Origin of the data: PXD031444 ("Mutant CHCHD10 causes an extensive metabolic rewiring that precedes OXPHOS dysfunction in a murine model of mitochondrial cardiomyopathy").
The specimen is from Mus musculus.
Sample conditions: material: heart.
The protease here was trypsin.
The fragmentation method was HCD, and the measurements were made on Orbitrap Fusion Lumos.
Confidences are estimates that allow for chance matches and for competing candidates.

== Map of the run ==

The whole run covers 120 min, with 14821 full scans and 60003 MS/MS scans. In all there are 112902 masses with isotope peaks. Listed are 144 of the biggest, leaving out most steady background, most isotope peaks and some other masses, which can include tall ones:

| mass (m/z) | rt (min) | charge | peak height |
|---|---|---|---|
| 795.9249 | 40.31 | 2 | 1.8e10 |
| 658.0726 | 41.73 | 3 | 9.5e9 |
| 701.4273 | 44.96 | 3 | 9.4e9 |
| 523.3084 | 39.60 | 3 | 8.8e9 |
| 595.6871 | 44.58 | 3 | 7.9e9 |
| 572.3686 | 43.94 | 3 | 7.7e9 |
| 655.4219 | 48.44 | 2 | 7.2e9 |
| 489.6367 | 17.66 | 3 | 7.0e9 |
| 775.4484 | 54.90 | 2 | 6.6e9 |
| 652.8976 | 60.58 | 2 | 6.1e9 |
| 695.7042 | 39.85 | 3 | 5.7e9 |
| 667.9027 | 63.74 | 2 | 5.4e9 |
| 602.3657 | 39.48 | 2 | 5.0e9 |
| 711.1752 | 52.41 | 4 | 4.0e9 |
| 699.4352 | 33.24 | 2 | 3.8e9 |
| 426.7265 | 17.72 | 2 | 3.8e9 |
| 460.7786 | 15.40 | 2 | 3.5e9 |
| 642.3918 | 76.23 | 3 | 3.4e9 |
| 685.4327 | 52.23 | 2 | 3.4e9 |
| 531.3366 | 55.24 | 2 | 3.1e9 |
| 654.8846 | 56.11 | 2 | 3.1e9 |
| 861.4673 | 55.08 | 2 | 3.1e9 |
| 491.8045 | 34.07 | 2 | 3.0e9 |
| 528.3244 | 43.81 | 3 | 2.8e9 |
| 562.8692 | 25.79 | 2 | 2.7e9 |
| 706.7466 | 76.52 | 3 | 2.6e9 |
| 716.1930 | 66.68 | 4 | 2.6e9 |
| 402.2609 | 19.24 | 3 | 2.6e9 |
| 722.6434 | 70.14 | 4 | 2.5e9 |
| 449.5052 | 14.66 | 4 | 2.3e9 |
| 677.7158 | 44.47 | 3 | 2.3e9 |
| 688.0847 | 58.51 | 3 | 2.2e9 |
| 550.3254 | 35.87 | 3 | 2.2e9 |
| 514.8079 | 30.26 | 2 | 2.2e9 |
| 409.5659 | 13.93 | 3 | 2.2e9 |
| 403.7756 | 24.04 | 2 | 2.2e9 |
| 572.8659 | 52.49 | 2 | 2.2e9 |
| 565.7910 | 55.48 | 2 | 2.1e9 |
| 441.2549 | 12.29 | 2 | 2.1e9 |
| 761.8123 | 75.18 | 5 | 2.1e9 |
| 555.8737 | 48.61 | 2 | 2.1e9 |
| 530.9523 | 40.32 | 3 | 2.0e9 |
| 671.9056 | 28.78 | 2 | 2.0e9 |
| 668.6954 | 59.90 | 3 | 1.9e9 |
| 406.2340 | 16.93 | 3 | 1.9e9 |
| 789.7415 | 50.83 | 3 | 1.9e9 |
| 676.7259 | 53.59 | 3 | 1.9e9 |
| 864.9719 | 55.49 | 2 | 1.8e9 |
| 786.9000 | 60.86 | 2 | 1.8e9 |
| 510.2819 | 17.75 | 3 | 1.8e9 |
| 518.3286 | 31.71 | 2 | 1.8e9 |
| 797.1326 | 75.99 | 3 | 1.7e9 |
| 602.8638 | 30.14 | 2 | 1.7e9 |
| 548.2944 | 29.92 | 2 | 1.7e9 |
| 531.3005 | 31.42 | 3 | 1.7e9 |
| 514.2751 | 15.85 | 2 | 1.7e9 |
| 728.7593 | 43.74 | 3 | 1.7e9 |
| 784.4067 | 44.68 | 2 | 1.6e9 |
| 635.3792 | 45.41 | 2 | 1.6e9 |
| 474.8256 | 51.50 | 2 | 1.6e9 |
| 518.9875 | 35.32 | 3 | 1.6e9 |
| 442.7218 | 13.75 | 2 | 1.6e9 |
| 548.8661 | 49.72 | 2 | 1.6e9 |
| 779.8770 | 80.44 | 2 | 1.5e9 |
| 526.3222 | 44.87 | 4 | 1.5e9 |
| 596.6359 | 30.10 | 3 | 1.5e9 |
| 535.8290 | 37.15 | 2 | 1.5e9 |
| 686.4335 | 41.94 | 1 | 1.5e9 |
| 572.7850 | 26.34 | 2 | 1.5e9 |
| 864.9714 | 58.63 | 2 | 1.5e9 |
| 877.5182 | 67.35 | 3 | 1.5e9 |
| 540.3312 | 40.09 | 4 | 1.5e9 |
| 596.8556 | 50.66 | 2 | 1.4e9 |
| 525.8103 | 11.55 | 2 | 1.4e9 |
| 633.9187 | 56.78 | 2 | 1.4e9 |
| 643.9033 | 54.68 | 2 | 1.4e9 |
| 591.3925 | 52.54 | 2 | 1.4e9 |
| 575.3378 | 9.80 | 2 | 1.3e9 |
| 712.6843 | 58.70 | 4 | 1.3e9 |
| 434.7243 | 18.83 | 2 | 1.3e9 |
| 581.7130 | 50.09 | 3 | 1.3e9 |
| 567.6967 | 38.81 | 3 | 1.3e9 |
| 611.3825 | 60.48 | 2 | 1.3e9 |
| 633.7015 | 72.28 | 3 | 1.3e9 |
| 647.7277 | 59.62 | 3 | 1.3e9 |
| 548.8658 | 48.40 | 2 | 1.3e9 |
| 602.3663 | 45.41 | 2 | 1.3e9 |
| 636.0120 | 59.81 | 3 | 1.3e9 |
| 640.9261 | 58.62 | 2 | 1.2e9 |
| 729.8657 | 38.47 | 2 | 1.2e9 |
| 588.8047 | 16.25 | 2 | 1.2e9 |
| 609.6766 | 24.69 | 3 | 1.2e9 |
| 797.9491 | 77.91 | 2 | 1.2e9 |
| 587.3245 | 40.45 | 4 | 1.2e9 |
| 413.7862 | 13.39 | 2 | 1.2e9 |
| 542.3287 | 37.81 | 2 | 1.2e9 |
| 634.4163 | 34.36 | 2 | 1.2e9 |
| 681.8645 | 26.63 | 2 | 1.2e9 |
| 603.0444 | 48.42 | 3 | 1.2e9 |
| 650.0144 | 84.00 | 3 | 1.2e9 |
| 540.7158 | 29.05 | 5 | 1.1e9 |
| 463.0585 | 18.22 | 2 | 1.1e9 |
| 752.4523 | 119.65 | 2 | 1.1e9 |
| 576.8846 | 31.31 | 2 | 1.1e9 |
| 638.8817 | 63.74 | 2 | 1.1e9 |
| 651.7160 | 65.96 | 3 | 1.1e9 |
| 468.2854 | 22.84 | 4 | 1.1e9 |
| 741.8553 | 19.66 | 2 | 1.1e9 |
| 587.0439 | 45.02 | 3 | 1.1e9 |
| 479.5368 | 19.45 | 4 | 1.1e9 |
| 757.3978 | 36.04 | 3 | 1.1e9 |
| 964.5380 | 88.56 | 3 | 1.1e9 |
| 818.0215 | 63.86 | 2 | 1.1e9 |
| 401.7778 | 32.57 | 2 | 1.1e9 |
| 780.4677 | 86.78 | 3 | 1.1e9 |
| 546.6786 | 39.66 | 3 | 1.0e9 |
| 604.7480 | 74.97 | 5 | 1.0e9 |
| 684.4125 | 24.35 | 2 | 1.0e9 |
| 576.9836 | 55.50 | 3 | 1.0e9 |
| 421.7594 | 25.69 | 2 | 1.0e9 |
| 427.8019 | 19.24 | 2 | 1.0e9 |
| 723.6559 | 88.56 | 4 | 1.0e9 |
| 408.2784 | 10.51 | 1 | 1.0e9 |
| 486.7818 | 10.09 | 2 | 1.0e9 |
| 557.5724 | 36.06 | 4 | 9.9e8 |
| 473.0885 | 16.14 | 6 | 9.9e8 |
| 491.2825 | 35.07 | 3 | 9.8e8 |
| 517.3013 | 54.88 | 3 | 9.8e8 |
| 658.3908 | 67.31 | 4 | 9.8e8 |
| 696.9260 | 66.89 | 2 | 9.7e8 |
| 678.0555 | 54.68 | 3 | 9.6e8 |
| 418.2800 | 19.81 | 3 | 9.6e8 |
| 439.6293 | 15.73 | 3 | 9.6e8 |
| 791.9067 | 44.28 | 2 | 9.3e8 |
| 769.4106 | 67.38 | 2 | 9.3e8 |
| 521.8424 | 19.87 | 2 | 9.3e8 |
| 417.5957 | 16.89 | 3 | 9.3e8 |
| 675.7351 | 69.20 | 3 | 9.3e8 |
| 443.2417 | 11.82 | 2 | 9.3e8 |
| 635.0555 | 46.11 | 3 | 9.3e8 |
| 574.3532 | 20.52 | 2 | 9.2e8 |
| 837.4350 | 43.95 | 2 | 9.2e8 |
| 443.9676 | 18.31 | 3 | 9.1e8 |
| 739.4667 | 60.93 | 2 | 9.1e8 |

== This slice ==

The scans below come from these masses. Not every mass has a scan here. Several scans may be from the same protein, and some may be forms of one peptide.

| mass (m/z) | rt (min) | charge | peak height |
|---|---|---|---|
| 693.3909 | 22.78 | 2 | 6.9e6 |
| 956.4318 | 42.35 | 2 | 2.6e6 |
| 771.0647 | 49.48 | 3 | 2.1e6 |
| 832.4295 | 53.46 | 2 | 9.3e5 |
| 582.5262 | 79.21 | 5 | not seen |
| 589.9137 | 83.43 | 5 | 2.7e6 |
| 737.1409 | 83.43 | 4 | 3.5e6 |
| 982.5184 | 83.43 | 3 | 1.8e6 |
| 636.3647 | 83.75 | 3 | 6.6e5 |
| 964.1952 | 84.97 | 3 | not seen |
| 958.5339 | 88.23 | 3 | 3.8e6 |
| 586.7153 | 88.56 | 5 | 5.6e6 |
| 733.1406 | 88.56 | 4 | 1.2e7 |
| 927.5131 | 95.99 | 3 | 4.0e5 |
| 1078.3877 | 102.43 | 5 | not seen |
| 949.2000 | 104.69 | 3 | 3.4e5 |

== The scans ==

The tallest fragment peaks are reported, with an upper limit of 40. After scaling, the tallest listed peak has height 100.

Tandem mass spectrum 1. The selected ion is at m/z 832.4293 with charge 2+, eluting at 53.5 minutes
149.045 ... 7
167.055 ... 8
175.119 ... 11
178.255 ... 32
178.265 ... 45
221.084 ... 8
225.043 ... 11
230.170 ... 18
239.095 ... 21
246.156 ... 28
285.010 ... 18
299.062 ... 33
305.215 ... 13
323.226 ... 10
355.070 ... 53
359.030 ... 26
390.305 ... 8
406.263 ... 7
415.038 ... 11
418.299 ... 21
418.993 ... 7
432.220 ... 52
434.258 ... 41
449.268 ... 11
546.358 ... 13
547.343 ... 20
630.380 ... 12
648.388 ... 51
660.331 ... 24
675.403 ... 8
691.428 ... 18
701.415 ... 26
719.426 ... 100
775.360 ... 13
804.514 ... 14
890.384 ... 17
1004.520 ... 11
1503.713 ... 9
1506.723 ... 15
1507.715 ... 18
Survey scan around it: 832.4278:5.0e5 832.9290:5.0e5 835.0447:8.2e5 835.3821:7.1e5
Candidate: [+304.2071]-LQLDDDIDGEAR
Probability correct: 0.99
Protein: Sorting nexin-30 (Snx30, Q8CE50)
Assignments:
  432.220 y4+
  246.156 y2+
  660.331 y6+
  418.299 b1+
  890.384 y8+
  775.360 y7+
  305.215 tag ion
  546.358 b2+
  175.119 y1+
  1004.520 b6+
  390.305 a1+

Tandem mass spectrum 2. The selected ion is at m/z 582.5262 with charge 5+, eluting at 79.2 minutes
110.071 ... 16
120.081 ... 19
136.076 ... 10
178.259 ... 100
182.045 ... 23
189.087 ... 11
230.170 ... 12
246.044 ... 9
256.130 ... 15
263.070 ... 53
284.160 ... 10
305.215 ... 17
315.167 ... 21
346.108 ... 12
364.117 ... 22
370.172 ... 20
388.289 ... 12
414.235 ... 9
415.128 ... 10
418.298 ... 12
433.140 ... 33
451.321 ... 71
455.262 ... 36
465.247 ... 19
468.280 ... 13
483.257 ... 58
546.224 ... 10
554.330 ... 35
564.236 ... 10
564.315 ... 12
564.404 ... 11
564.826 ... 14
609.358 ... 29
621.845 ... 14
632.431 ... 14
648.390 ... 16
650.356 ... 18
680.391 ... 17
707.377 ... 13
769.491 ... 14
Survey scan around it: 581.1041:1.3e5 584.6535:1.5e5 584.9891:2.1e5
Candidate: [+304.2071]-IITHPN[+0.9840]FNGNTLDNDIM[+15.9949]LIK[+304.2071]
Probability correct: 0.40
Lower-ranked matches: [+304.2071]-IITHPNFN[+0.9840]GNTLDNDIM[+15.9949]LIK[+304.2071] (0.40)
Protein: Trypsin (P00761, Sus scrofa), a common contaminant, if the peptide is right
Assignments, assuming the first:
  451.321 y1+
  120.081 imm(F)
  650.356 b9++
  305.215 tag ion
  110.071 imm(H)
  769.491 b4+
  564.826 b7++
  632.431 b3+
  621.845 b8++
  707.377 b10++
  418.298 b1+
  564.404 y2+

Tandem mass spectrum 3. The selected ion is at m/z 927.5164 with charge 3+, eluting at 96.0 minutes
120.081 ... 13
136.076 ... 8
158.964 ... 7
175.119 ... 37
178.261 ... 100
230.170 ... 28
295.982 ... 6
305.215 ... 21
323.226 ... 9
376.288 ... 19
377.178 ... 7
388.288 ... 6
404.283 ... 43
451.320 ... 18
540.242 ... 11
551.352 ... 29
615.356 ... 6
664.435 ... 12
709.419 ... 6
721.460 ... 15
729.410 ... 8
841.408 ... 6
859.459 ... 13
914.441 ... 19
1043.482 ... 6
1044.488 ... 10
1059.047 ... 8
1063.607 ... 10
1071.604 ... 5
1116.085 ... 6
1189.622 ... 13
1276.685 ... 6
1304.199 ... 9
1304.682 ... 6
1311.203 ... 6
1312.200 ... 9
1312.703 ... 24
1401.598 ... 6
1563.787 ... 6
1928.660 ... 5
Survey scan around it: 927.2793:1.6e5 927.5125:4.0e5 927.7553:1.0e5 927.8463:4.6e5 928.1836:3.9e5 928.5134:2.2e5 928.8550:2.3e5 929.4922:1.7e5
Candidate: [+304.2071]-VFIGINDLEK[+304.2071]EGAFVYSDR
Probability correct: 0.90
Protein: Collectin-11 (Colec11, Q3SXB8)
Assignments:
  404.283 b1+
  175.119 y1+
  551.352 b2+
  305.215 tag ion
  376.288 a1+
  914.441 y8+
  721.460 b4+
  859.459 y12++
  120.081 imm(F)
  664.435 b3+
  540.242 y4+
  1063.607 b7+
  136.076 imm(Y)
  1059.047 y16++
  377.178 y3+
  1043.482 y9+
  1071.604 b14++

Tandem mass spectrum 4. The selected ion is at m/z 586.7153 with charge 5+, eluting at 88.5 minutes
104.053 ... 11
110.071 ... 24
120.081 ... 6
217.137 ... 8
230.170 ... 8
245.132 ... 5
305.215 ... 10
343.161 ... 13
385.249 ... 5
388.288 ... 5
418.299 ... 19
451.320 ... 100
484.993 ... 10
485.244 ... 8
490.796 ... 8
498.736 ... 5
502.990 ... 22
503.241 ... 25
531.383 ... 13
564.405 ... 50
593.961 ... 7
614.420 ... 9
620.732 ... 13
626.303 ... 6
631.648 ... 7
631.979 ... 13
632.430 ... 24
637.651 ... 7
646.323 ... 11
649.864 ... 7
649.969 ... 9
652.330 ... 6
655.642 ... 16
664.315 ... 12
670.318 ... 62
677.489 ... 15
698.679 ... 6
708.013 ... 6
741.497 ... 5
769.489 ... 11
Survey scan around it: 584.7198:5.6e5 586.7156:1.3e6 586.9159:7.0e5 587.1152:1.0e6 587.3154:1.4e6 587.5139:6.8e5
Candidate: [+304.2071]-IITHPNFNGNTLDNDIMLIK[+304.2071] and a calcium ion in place of two protons (+37.947 Da), position not fixed by the fragments
Probability correct: 0.90
Protein: Trypsin (P00761, Sus scrofa), a common contaminant
Assignments:
  451.320 y1+
  564.405 y2+
  632.430 b3+
  110.071 imm(H)
  418.299 b1+
  677.489 y3+
  343.161 internal-NDI
  531.383 b2+
  769.489 b4+
  104.053 imm(M)
  305.215 tag ion
  614.420 b3-H2O+
  217.137 internal-IM-CO
  490.796 b6++
  649.864 b9++
  120.081 imm(F)
  652.330 y8++
  385.249 b4++
  741.497 a4+
  245.132 internal-IM

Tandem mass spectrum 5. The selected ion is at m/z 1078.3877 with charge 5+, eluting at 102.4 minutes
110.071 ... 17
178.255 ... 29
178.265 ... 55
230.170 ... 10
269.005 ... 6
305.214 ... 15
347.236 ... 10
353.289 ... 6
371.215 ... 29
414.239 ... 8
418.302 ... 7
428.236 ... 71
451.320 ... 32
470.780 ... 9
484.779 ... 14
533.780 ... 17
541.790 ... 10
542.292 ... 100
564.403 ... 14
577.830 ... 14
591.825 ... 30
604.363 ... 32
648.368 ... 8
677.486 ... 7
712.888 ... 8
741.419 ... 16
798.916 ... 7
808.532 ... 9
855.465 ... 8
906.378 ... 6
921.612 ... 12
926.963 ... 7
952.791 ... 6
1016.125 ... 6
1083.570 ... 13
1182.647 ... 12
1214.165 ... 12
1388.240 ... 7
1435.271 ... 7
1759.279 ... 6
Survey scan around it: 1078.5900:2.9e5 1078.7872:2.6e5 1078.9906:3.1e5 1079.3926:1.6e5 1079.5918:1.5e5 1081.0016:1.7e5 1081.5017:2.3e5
Relative to scan 4, this peptide measures about 2458.36 Da heavier. Recurring here: scan 4's b1+, y1+, y2+ and y3+.
Candidate: [+304.2071]-LGEHNIDVLEGNEQFINAAK[+304.2071]IITHPNFNGNTLDNDIMLIK[+304.2071]
Probability correct: 0.90
Protein: Trypsin (P00761, Sus scrofa), a common contaminant
Assignments:
  542.292 b7++
  428.236 b5++
  604.363 b3+
  451.320 y1+
  591.825 b8++
  371.215 b4++
  533.780 b7-NH3++
  110.071 imm(H)
  741.419 b4+
  305.214 tag ion
  484.779 b6++
  564.403 y2+
  1083.570 b7+
  921.612 y5+
  1182.647 b8+
  808.532 y4+
  648.368 b9++
  712.888 b10++
  855.465 b5+
  418.302 b1+
  677.486 y3+
  926.963 b14++

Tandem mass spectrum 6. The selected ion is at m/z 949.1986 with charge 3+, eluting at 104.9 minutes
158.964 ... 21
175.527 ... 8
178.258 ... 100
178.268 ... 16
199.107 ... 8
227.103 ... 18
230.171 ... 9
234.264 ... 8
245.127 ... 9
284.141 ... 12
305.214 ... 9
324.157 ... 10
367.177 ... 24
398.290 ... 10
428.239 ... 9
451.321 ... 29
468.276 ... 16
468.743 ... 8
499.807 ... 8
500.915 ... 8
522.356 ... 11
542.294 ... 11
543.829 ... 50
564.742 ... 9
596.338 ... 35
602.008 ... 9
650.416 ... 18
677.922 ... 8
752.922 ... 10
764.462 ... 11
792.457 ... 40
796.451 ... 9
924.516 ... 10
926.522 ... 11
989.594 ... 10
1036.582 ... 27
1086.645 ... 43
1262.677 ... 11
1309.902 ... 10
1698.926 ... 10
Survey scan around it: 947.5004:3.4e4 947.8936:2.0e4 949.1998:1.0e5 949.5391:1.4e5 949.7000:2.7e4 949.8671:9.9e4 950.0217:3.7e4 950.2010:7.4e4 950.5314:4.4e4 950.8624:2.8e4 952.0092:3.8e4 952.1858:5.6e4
Candidate: [+304.2071]-YQPVPFPEPWTLPPEIQAK[+304.2071]
Probability correct: 0.99
Protein: LIM domain only 7 (Lmo7, A0AAQ4VMW3)
Assignments:
  543.829 y7++
  1086.645 y7+
  792.457 b4+
  596.338 b2+
  451.321 y1+
  1036.582 b6+
  227.103 internal-PE
  650.416 y3+
  468.276 b1+
  284.141 internal-PW
  1262.677 b8+
  522.356 y2+
  764.462 a4+
  324.157 internal-PEP
  989.594 y6+
  305.214 tag ion
  245.127 internal-PF
  199.107 internal-PE-CO

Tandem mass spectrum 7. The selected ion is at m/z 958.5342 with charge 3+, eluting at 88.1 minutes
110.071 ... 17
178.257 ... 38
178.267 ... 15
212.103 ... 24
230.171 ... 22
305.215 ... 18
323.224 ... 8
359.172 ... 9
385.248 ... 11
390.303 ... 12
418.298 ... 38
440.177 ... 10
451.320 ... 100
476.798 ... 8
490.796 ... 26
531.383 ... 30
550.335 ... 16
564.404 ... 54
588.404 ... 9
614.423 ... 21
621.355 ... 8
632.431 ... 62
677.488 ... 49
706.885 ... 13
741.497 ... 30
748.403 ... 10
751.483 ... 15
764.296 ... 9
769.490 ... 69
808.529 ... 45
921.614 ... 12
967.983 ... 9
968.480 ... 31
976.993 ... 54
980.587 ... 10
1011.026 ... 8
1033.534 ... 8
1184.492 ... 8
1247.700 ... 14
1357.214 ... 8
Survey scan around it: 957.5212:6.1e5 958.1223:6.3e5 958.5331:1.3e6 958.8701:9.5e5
Candidate: [+304.2071]-IITHPNFNGNTLD[-18.0106]NDIMLIK[+304.2071]
Probability correct: 0.35
Lower-ranked matches: [+304.2071]-IITHPNFNGNTLDND[-18.0106]IMLIK[+304.2071] (0.35); [+304.2071]-IITHPNFNGNT[-18.0106]LDNDIMLIK[+304.2071] (0.15)
Protein: Trypsin (P00761, Sus scrofa), a common contaminant
Assignments, assuming the first:
  451.320 y1+
  769.490 b4+
  632.431 b3+
  976.993 b15++
  564.404 y2+
  677.488 y3+
  808.529 y4+
  418.298 b1+
  968.480 b15-NH3++
  531.383 b2+
  741.497 a4+
  490.796 b6++
  212.103 internal-PN
  614.423 b3-H2O+
  305.215 tag ion
  110.071 imm(H)
  751.483 b4-H2O+
  1247.700 y8+
  706.885 b10++
  390.303 a1+
  921.614 y5+
  385.248 b4++
  980.587 b6+
  748.403 b11-H2O++
  440.177 internal-LD[-18.0106]ND
  359.172 internal-PNF
  967.983 b15-H2O++
  621.355 b8++
  1033.534 b16++

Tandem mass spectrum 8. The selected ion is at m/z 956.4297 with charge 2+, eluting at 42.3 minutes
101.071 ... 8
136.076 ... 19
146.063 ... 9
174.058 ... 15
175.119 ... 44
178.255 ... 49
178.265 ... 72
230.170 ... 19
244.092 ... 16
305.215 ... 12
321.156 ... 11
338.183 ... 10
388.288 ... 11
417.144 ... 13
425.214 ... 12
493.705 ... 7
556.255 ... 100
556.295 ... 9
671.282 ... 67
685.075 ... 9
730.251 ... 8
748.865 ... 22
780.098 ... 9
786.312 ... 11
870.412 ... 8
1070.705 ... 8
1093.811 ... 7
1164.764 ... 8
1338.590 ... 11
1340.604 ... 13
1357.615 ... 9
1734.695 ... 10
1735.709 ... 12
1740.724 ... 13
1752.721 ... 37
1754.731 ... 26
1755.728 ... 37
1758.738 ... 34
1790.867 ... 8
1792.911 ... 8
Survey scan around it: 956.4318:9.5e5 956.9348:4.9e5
Candidate: [+42.0106]-MQDYNK[+304.2071]DDMSYR
Probability correct: 0.99
Protein: LIM domain only 7 (Lmo7, A0AAQ4VMW3)
Assignments:
  556.255 y4+
  671.282 y5+
  175.119 y1+
  136.076 imm(Y)
  174.058 b1+
  417.144 b3+
  425.214 y3+
  305.215 tag ion
  1338.590 b8-H2O+
  321.156 y2-NH3+
  786.312 y6+
  338.183 y2+
  146.063 a1+
  101.071 imm(Q)

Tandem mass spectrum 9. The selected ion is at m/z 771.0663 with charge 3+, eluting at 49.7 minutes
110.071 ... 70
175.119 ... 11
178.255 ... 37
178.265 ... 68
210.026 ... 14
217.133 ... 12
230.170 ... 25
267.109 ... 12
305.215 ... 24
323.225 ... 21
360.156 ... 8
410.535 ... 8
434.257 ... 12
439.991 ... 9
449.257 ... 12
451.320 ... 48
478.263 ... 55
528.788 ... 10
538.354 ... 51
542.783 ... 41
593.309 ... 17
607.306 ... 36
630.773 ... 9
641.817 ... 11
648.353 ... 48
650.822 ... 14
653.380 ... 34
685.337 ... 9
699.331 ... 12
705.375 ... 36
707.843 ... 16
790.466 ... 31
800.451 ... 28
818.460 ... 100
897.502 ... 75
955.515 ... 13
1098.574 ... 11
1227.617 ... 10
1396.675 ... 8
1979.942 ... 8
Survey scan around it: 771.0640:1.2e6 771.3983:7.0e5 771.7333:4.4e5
Candidate: [+304.2071]-EVN[+0.9840]GIHEESNPFDSK[+304.2071]
Probability correct: 0.98
Protein: LIM domain only 7 (Lmo7, A0AAQ4VMW3)
Assignments:
  818.460 b5+
  897.502 y5+
  110.071 imm(H)
  478.263 b6++
  538.354 y2+
  451.320 y1+
  648.353 b3+
  542.783 b7++
  705.375 b4+
  607.306 b8++
  653.380 y3+
  790.466 a5+
  800.451 y4+
  305.215 tag ion
  707.843 b10++
  650.822 b9++
  955.515 b6+
  449.257 y5++
  267.109 internal-HE
  434.257 b1+
  699.331 b10-NH3++
  1098.574 y7+
  641.817 b9-H2O++
  1227.617 y8+
  360.156 internal-PFD
  1396.675 b10-H2O+

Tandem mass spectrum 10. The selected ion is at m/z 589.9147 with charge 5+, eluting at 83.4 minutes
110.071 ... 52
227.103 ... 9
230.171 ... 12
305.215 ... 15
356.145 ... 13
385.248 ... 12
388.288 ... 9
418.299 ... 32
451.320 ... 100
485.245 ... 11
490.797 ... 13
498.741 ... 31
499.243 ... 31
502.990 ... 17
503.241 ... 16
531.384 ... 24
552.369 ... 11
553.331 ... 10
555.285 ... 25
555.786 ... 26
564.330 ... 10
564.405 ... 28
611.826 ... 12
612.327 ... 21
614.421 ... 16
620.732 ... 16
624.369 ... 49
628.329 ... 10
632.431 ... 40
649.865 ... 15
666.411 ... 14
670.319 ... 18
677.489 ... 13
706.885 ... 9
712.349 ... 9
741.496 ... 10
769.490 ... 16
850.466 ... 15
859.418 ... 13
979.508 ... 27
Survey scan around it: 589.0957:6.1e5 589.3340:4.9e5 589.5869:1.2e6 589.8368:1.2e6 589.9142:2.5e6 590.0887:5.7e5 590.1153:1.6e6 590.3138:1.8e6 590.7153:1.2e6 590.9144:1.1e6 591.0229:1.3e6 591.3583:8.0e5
Against scan 4, this peptide measures about 16.00 Da heavier. Shared peaks include scan 4's b3+, b4+, b4++, b6++, b9++, y1+, y2+ and y3+.
Candidate: [+304.2071]-IITHPNFNGNTLDNDIM[+15.9949]LIK[+304.2071], carrying a calcium ion in place of two protons (+37.947 Da) at an undetermined site
Probability correct: 0.90
Protein: Trypsin (P00761, Sus scrofa), a common contaminant
Assignments:
  451.320 y1+
  110.071 imm(H)
  632.431 b3+
  418.299 b1+
  564.405 y2+
  531.384 b2+
  614.421 b3-H2O+
  769.490 b4+
  305.215 tag ion
  649.865 b9++
  677.489 y3+
  490.797 b6++
  385.248 b4++
  741.496 a4+
  564.330 b7++
  706.885 b10++

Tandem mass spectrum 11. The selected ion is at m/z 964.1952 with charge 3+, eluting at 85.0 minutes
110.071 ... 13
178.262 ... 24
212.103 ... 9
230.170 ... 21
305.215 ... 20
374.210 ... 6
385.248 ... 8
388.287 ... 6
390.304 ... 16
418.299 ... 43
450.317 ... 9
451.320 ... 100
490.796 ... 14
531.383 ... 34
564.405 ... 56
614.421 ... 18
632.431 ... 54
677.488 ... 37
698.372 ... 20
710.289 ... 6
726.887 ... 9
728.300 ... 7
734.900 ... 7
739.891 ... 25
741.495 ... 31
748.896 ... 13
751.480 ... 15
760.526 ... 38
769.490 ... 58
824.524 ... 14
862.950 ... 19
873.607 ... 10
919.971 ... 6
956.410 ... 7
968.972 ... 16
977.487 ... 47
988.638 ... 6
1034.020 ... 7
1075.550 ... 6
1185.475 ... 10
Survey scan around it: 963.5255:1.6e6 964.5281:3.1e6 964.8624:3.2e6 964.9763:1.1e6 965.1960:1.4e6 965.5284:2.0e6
Candidate: [+304.2071]-IITHPNFN[-17.0265]GNTLDNDIM[+15.9949]LIK[+304.2071]
Probability correct: 0.35
Lower-ranked matches: [+304.2071]-IITHPNFNGN[-17.0265]TLDNDIM[+15.9949]LIK[+304.2071] (0.35)
Protein: Trypsin (P00761, Sus scrofa), a common contaminant, if the peptide is right
Assignments, assuming the first:
  451.320 y1+
  769.490 b4+
  564.405 y2+
  632.431 b3+
  977.487 b15++
  418.299 b1+
  760.526 y4-CH4SO+
  677.488 y3+
  531.383 b2+
  741.495 a4+
  739.891 b11-H2O++
  698.372 b10++
  305.215 tag ion
  862.950 b13++
  614.421 b3-H2O+
  968.972 b15-NH3++
  390.304 a1+
  751.480 b4-H2O+
  490.796 b6++
  824.524 y4+
  110.071 imm(H)
  748.896 b11++
  873.607 y5-CH4SO+
  212.103 internal-PN
  385.248 b4++
  1034.020 b16++
  919.971 b14++
  374.210 internal-IM[+15.9949]L
  988.638 y6-CH4SO+

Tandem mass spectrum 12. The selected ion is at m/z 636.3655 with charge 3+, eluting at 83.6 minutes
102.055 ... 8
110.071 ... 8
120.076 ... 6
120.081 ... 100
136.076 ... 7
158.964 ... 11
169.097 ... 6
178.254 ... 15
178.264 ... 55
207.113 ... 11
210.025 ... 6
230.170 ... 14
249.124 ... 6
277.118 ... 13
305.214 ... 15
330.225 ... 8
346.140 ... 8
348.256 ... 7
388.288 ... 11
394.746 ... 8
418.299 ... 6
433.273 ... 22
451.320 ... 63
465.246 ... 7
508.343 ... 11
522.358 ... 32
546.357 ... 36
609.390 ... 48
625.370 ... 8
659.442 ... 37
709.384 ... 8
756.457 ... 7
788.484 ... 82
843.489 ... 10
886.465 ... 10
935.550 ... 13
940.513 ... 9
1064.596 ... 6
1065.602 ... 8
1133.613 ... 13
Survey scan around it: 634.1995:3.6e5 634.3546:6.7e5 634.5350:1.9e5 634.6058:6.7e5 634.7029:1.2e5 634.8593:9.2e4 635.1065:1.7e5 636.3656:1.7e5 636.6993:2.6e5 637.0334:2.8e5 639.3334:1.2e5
Candidate: [+304.2071]-QLLEFESFSAK[+304.2071]
Probability correct: 0.99
Protein: Peroxisomal 2,4-dienoyl-CoA reductase [(3E)-enoyl-CoA-producing] (Decr2, Q9WV68)
Assignments:
  120.081 imm(F)
  788.484 b4+
  451.320 y1+
  609.390 y3+
  659.442 b3+
  546.357 b2+
  522.358 y2+
  433.273 b1+
  305.214 tag ion
  277.118 internal-EF
  935.550 b5+
  1133.613 b7-H2O+
  843.489 y5+
  102.055 imm(E)
  756.457 y4+
  249.124 internal-EF-CO
  1064.596 b6+

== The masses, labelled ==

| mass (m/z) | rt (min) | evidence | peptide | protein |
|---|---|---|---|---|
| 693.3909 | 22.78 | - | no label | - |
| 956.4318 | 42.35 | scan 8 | [+42.0106]-MQDYNK[+304.2071]DDMSYR | Lmo7 |
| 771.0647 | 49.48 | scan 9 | [+304.2071]-EVN[+0.9840]GIHEESNPFDSK[+304.2071] | Lmo7 |
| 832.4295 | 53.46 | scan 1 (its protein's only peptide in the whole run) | [+304.2071]-LQLDDDIDGEAR | Snx30 (rests on one peptide) |
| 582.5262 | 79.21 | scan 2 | [+304.2071]-IITHPN[+0.9840]FNGNTLDNDIM[+15.9949]LIK[+304.2071] (only a guess) | Trypsin (P00761) of Sus scrofa, a contaminant, if the peptide is right |
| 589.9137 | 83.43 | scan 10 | [+304.2071]-IITHPNFNGNTLDNDIM[+15.9949]LIK[+304.2071] and a calcium ion in place of two protons (+37.947 Da), position not fixed by the fragments | Trypsin (P00761) of Sus scrofa, a contaminant |
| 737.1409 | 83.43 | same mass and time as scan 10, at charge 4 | [+304.2071]-IITHPNFNGNTLDNDIM[+15.9949]LIK[+304.2071] plus a calcium ion in place of two protons (+37.947 Da), site not determined | Trypsin (P00761) of Sus scrofa, a contaminant |
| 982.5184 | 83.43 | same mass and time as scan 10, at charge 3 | [+304.2071]-IITHPNFNGNTLDNDIM[+15.9949]LIK[+304.2071] with a calcium ion in place of two protons (+37.947 Da) (unlocalised) | Trypsin (P00761) of Sus scrofa, a contaminant |
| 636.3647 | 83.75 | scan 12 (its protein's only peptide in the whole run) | [+304.2071]-QLLEFESFSAK[+304.2071] | Decr2 (rests on one peptide) |
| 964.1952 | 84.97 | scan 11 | [+304.2071]-IITHPNFN[-17.0265]GNTLDNDIM[+15.9949]LIK[+304.2071] (only a guess) | Trypsin (P00761) of Sus scrofa, a contaminant, if the peptide is right |
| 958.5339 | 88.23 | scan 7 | [+304.2071]-IITHPNFNGNTLD[-18.0106]NDIMLIK[+304.2071] (site uncertain) | Trypsin (P00761) of Sus scrofa, a contaminant |
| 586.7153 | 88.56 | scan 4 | [+304.2071]-IITHPNFNGNTLDNDIMLIK[+304.2071] + a calcium ion in place of two protons (+37.947 Da) (site open) | Trypsin (P00761) of Sus scrofa, a contaminant |
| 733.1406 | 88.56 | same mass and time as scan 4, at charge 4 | [+304.2071]-IITHPNFNGNTLDNDIMLIK[+304.2071], carrying a calcium ion in place of two protons (+37.947 Da) at an undetermined site | Trypsin (P00761) of Sus scrofa, a contaminant |
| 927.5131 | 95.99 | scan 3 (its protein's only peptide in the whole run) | [+304.2071]-VFIGINDLEK[+304.2071]EGAFVYSDR | Colec11 (rests on one peptide) |
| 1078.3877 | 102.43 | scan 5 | [+304.2071]-LGEHNIDVLEGNEQFINAAK[+304.2071]IITHPNFNGNTLDNDIMLIK[+304.2071] | Trypsin (P00761) of Sus scrofa, a contaminant |
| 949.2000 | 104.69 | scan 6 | [+304.2071]-YQPVPFPEPWTLPPEIQAK[+304.2071] | Lmo7 |

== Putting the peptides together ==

- Scans 4, 5, 7 and 10: 2 peptides of Trypsin (P00761, Sus scrofa), a common contaminant. These scans cover residues 58-97 of its 231 residues. Scans 2 and 11 may belong here too.
- Scans 6, 8 and 9: 3 peptides of LIM domain only 7 (Lmo7, A0AAQ4VMW3). These scans cover residues 234-245, 538-556 and 1163-1177 of its 1713 residues.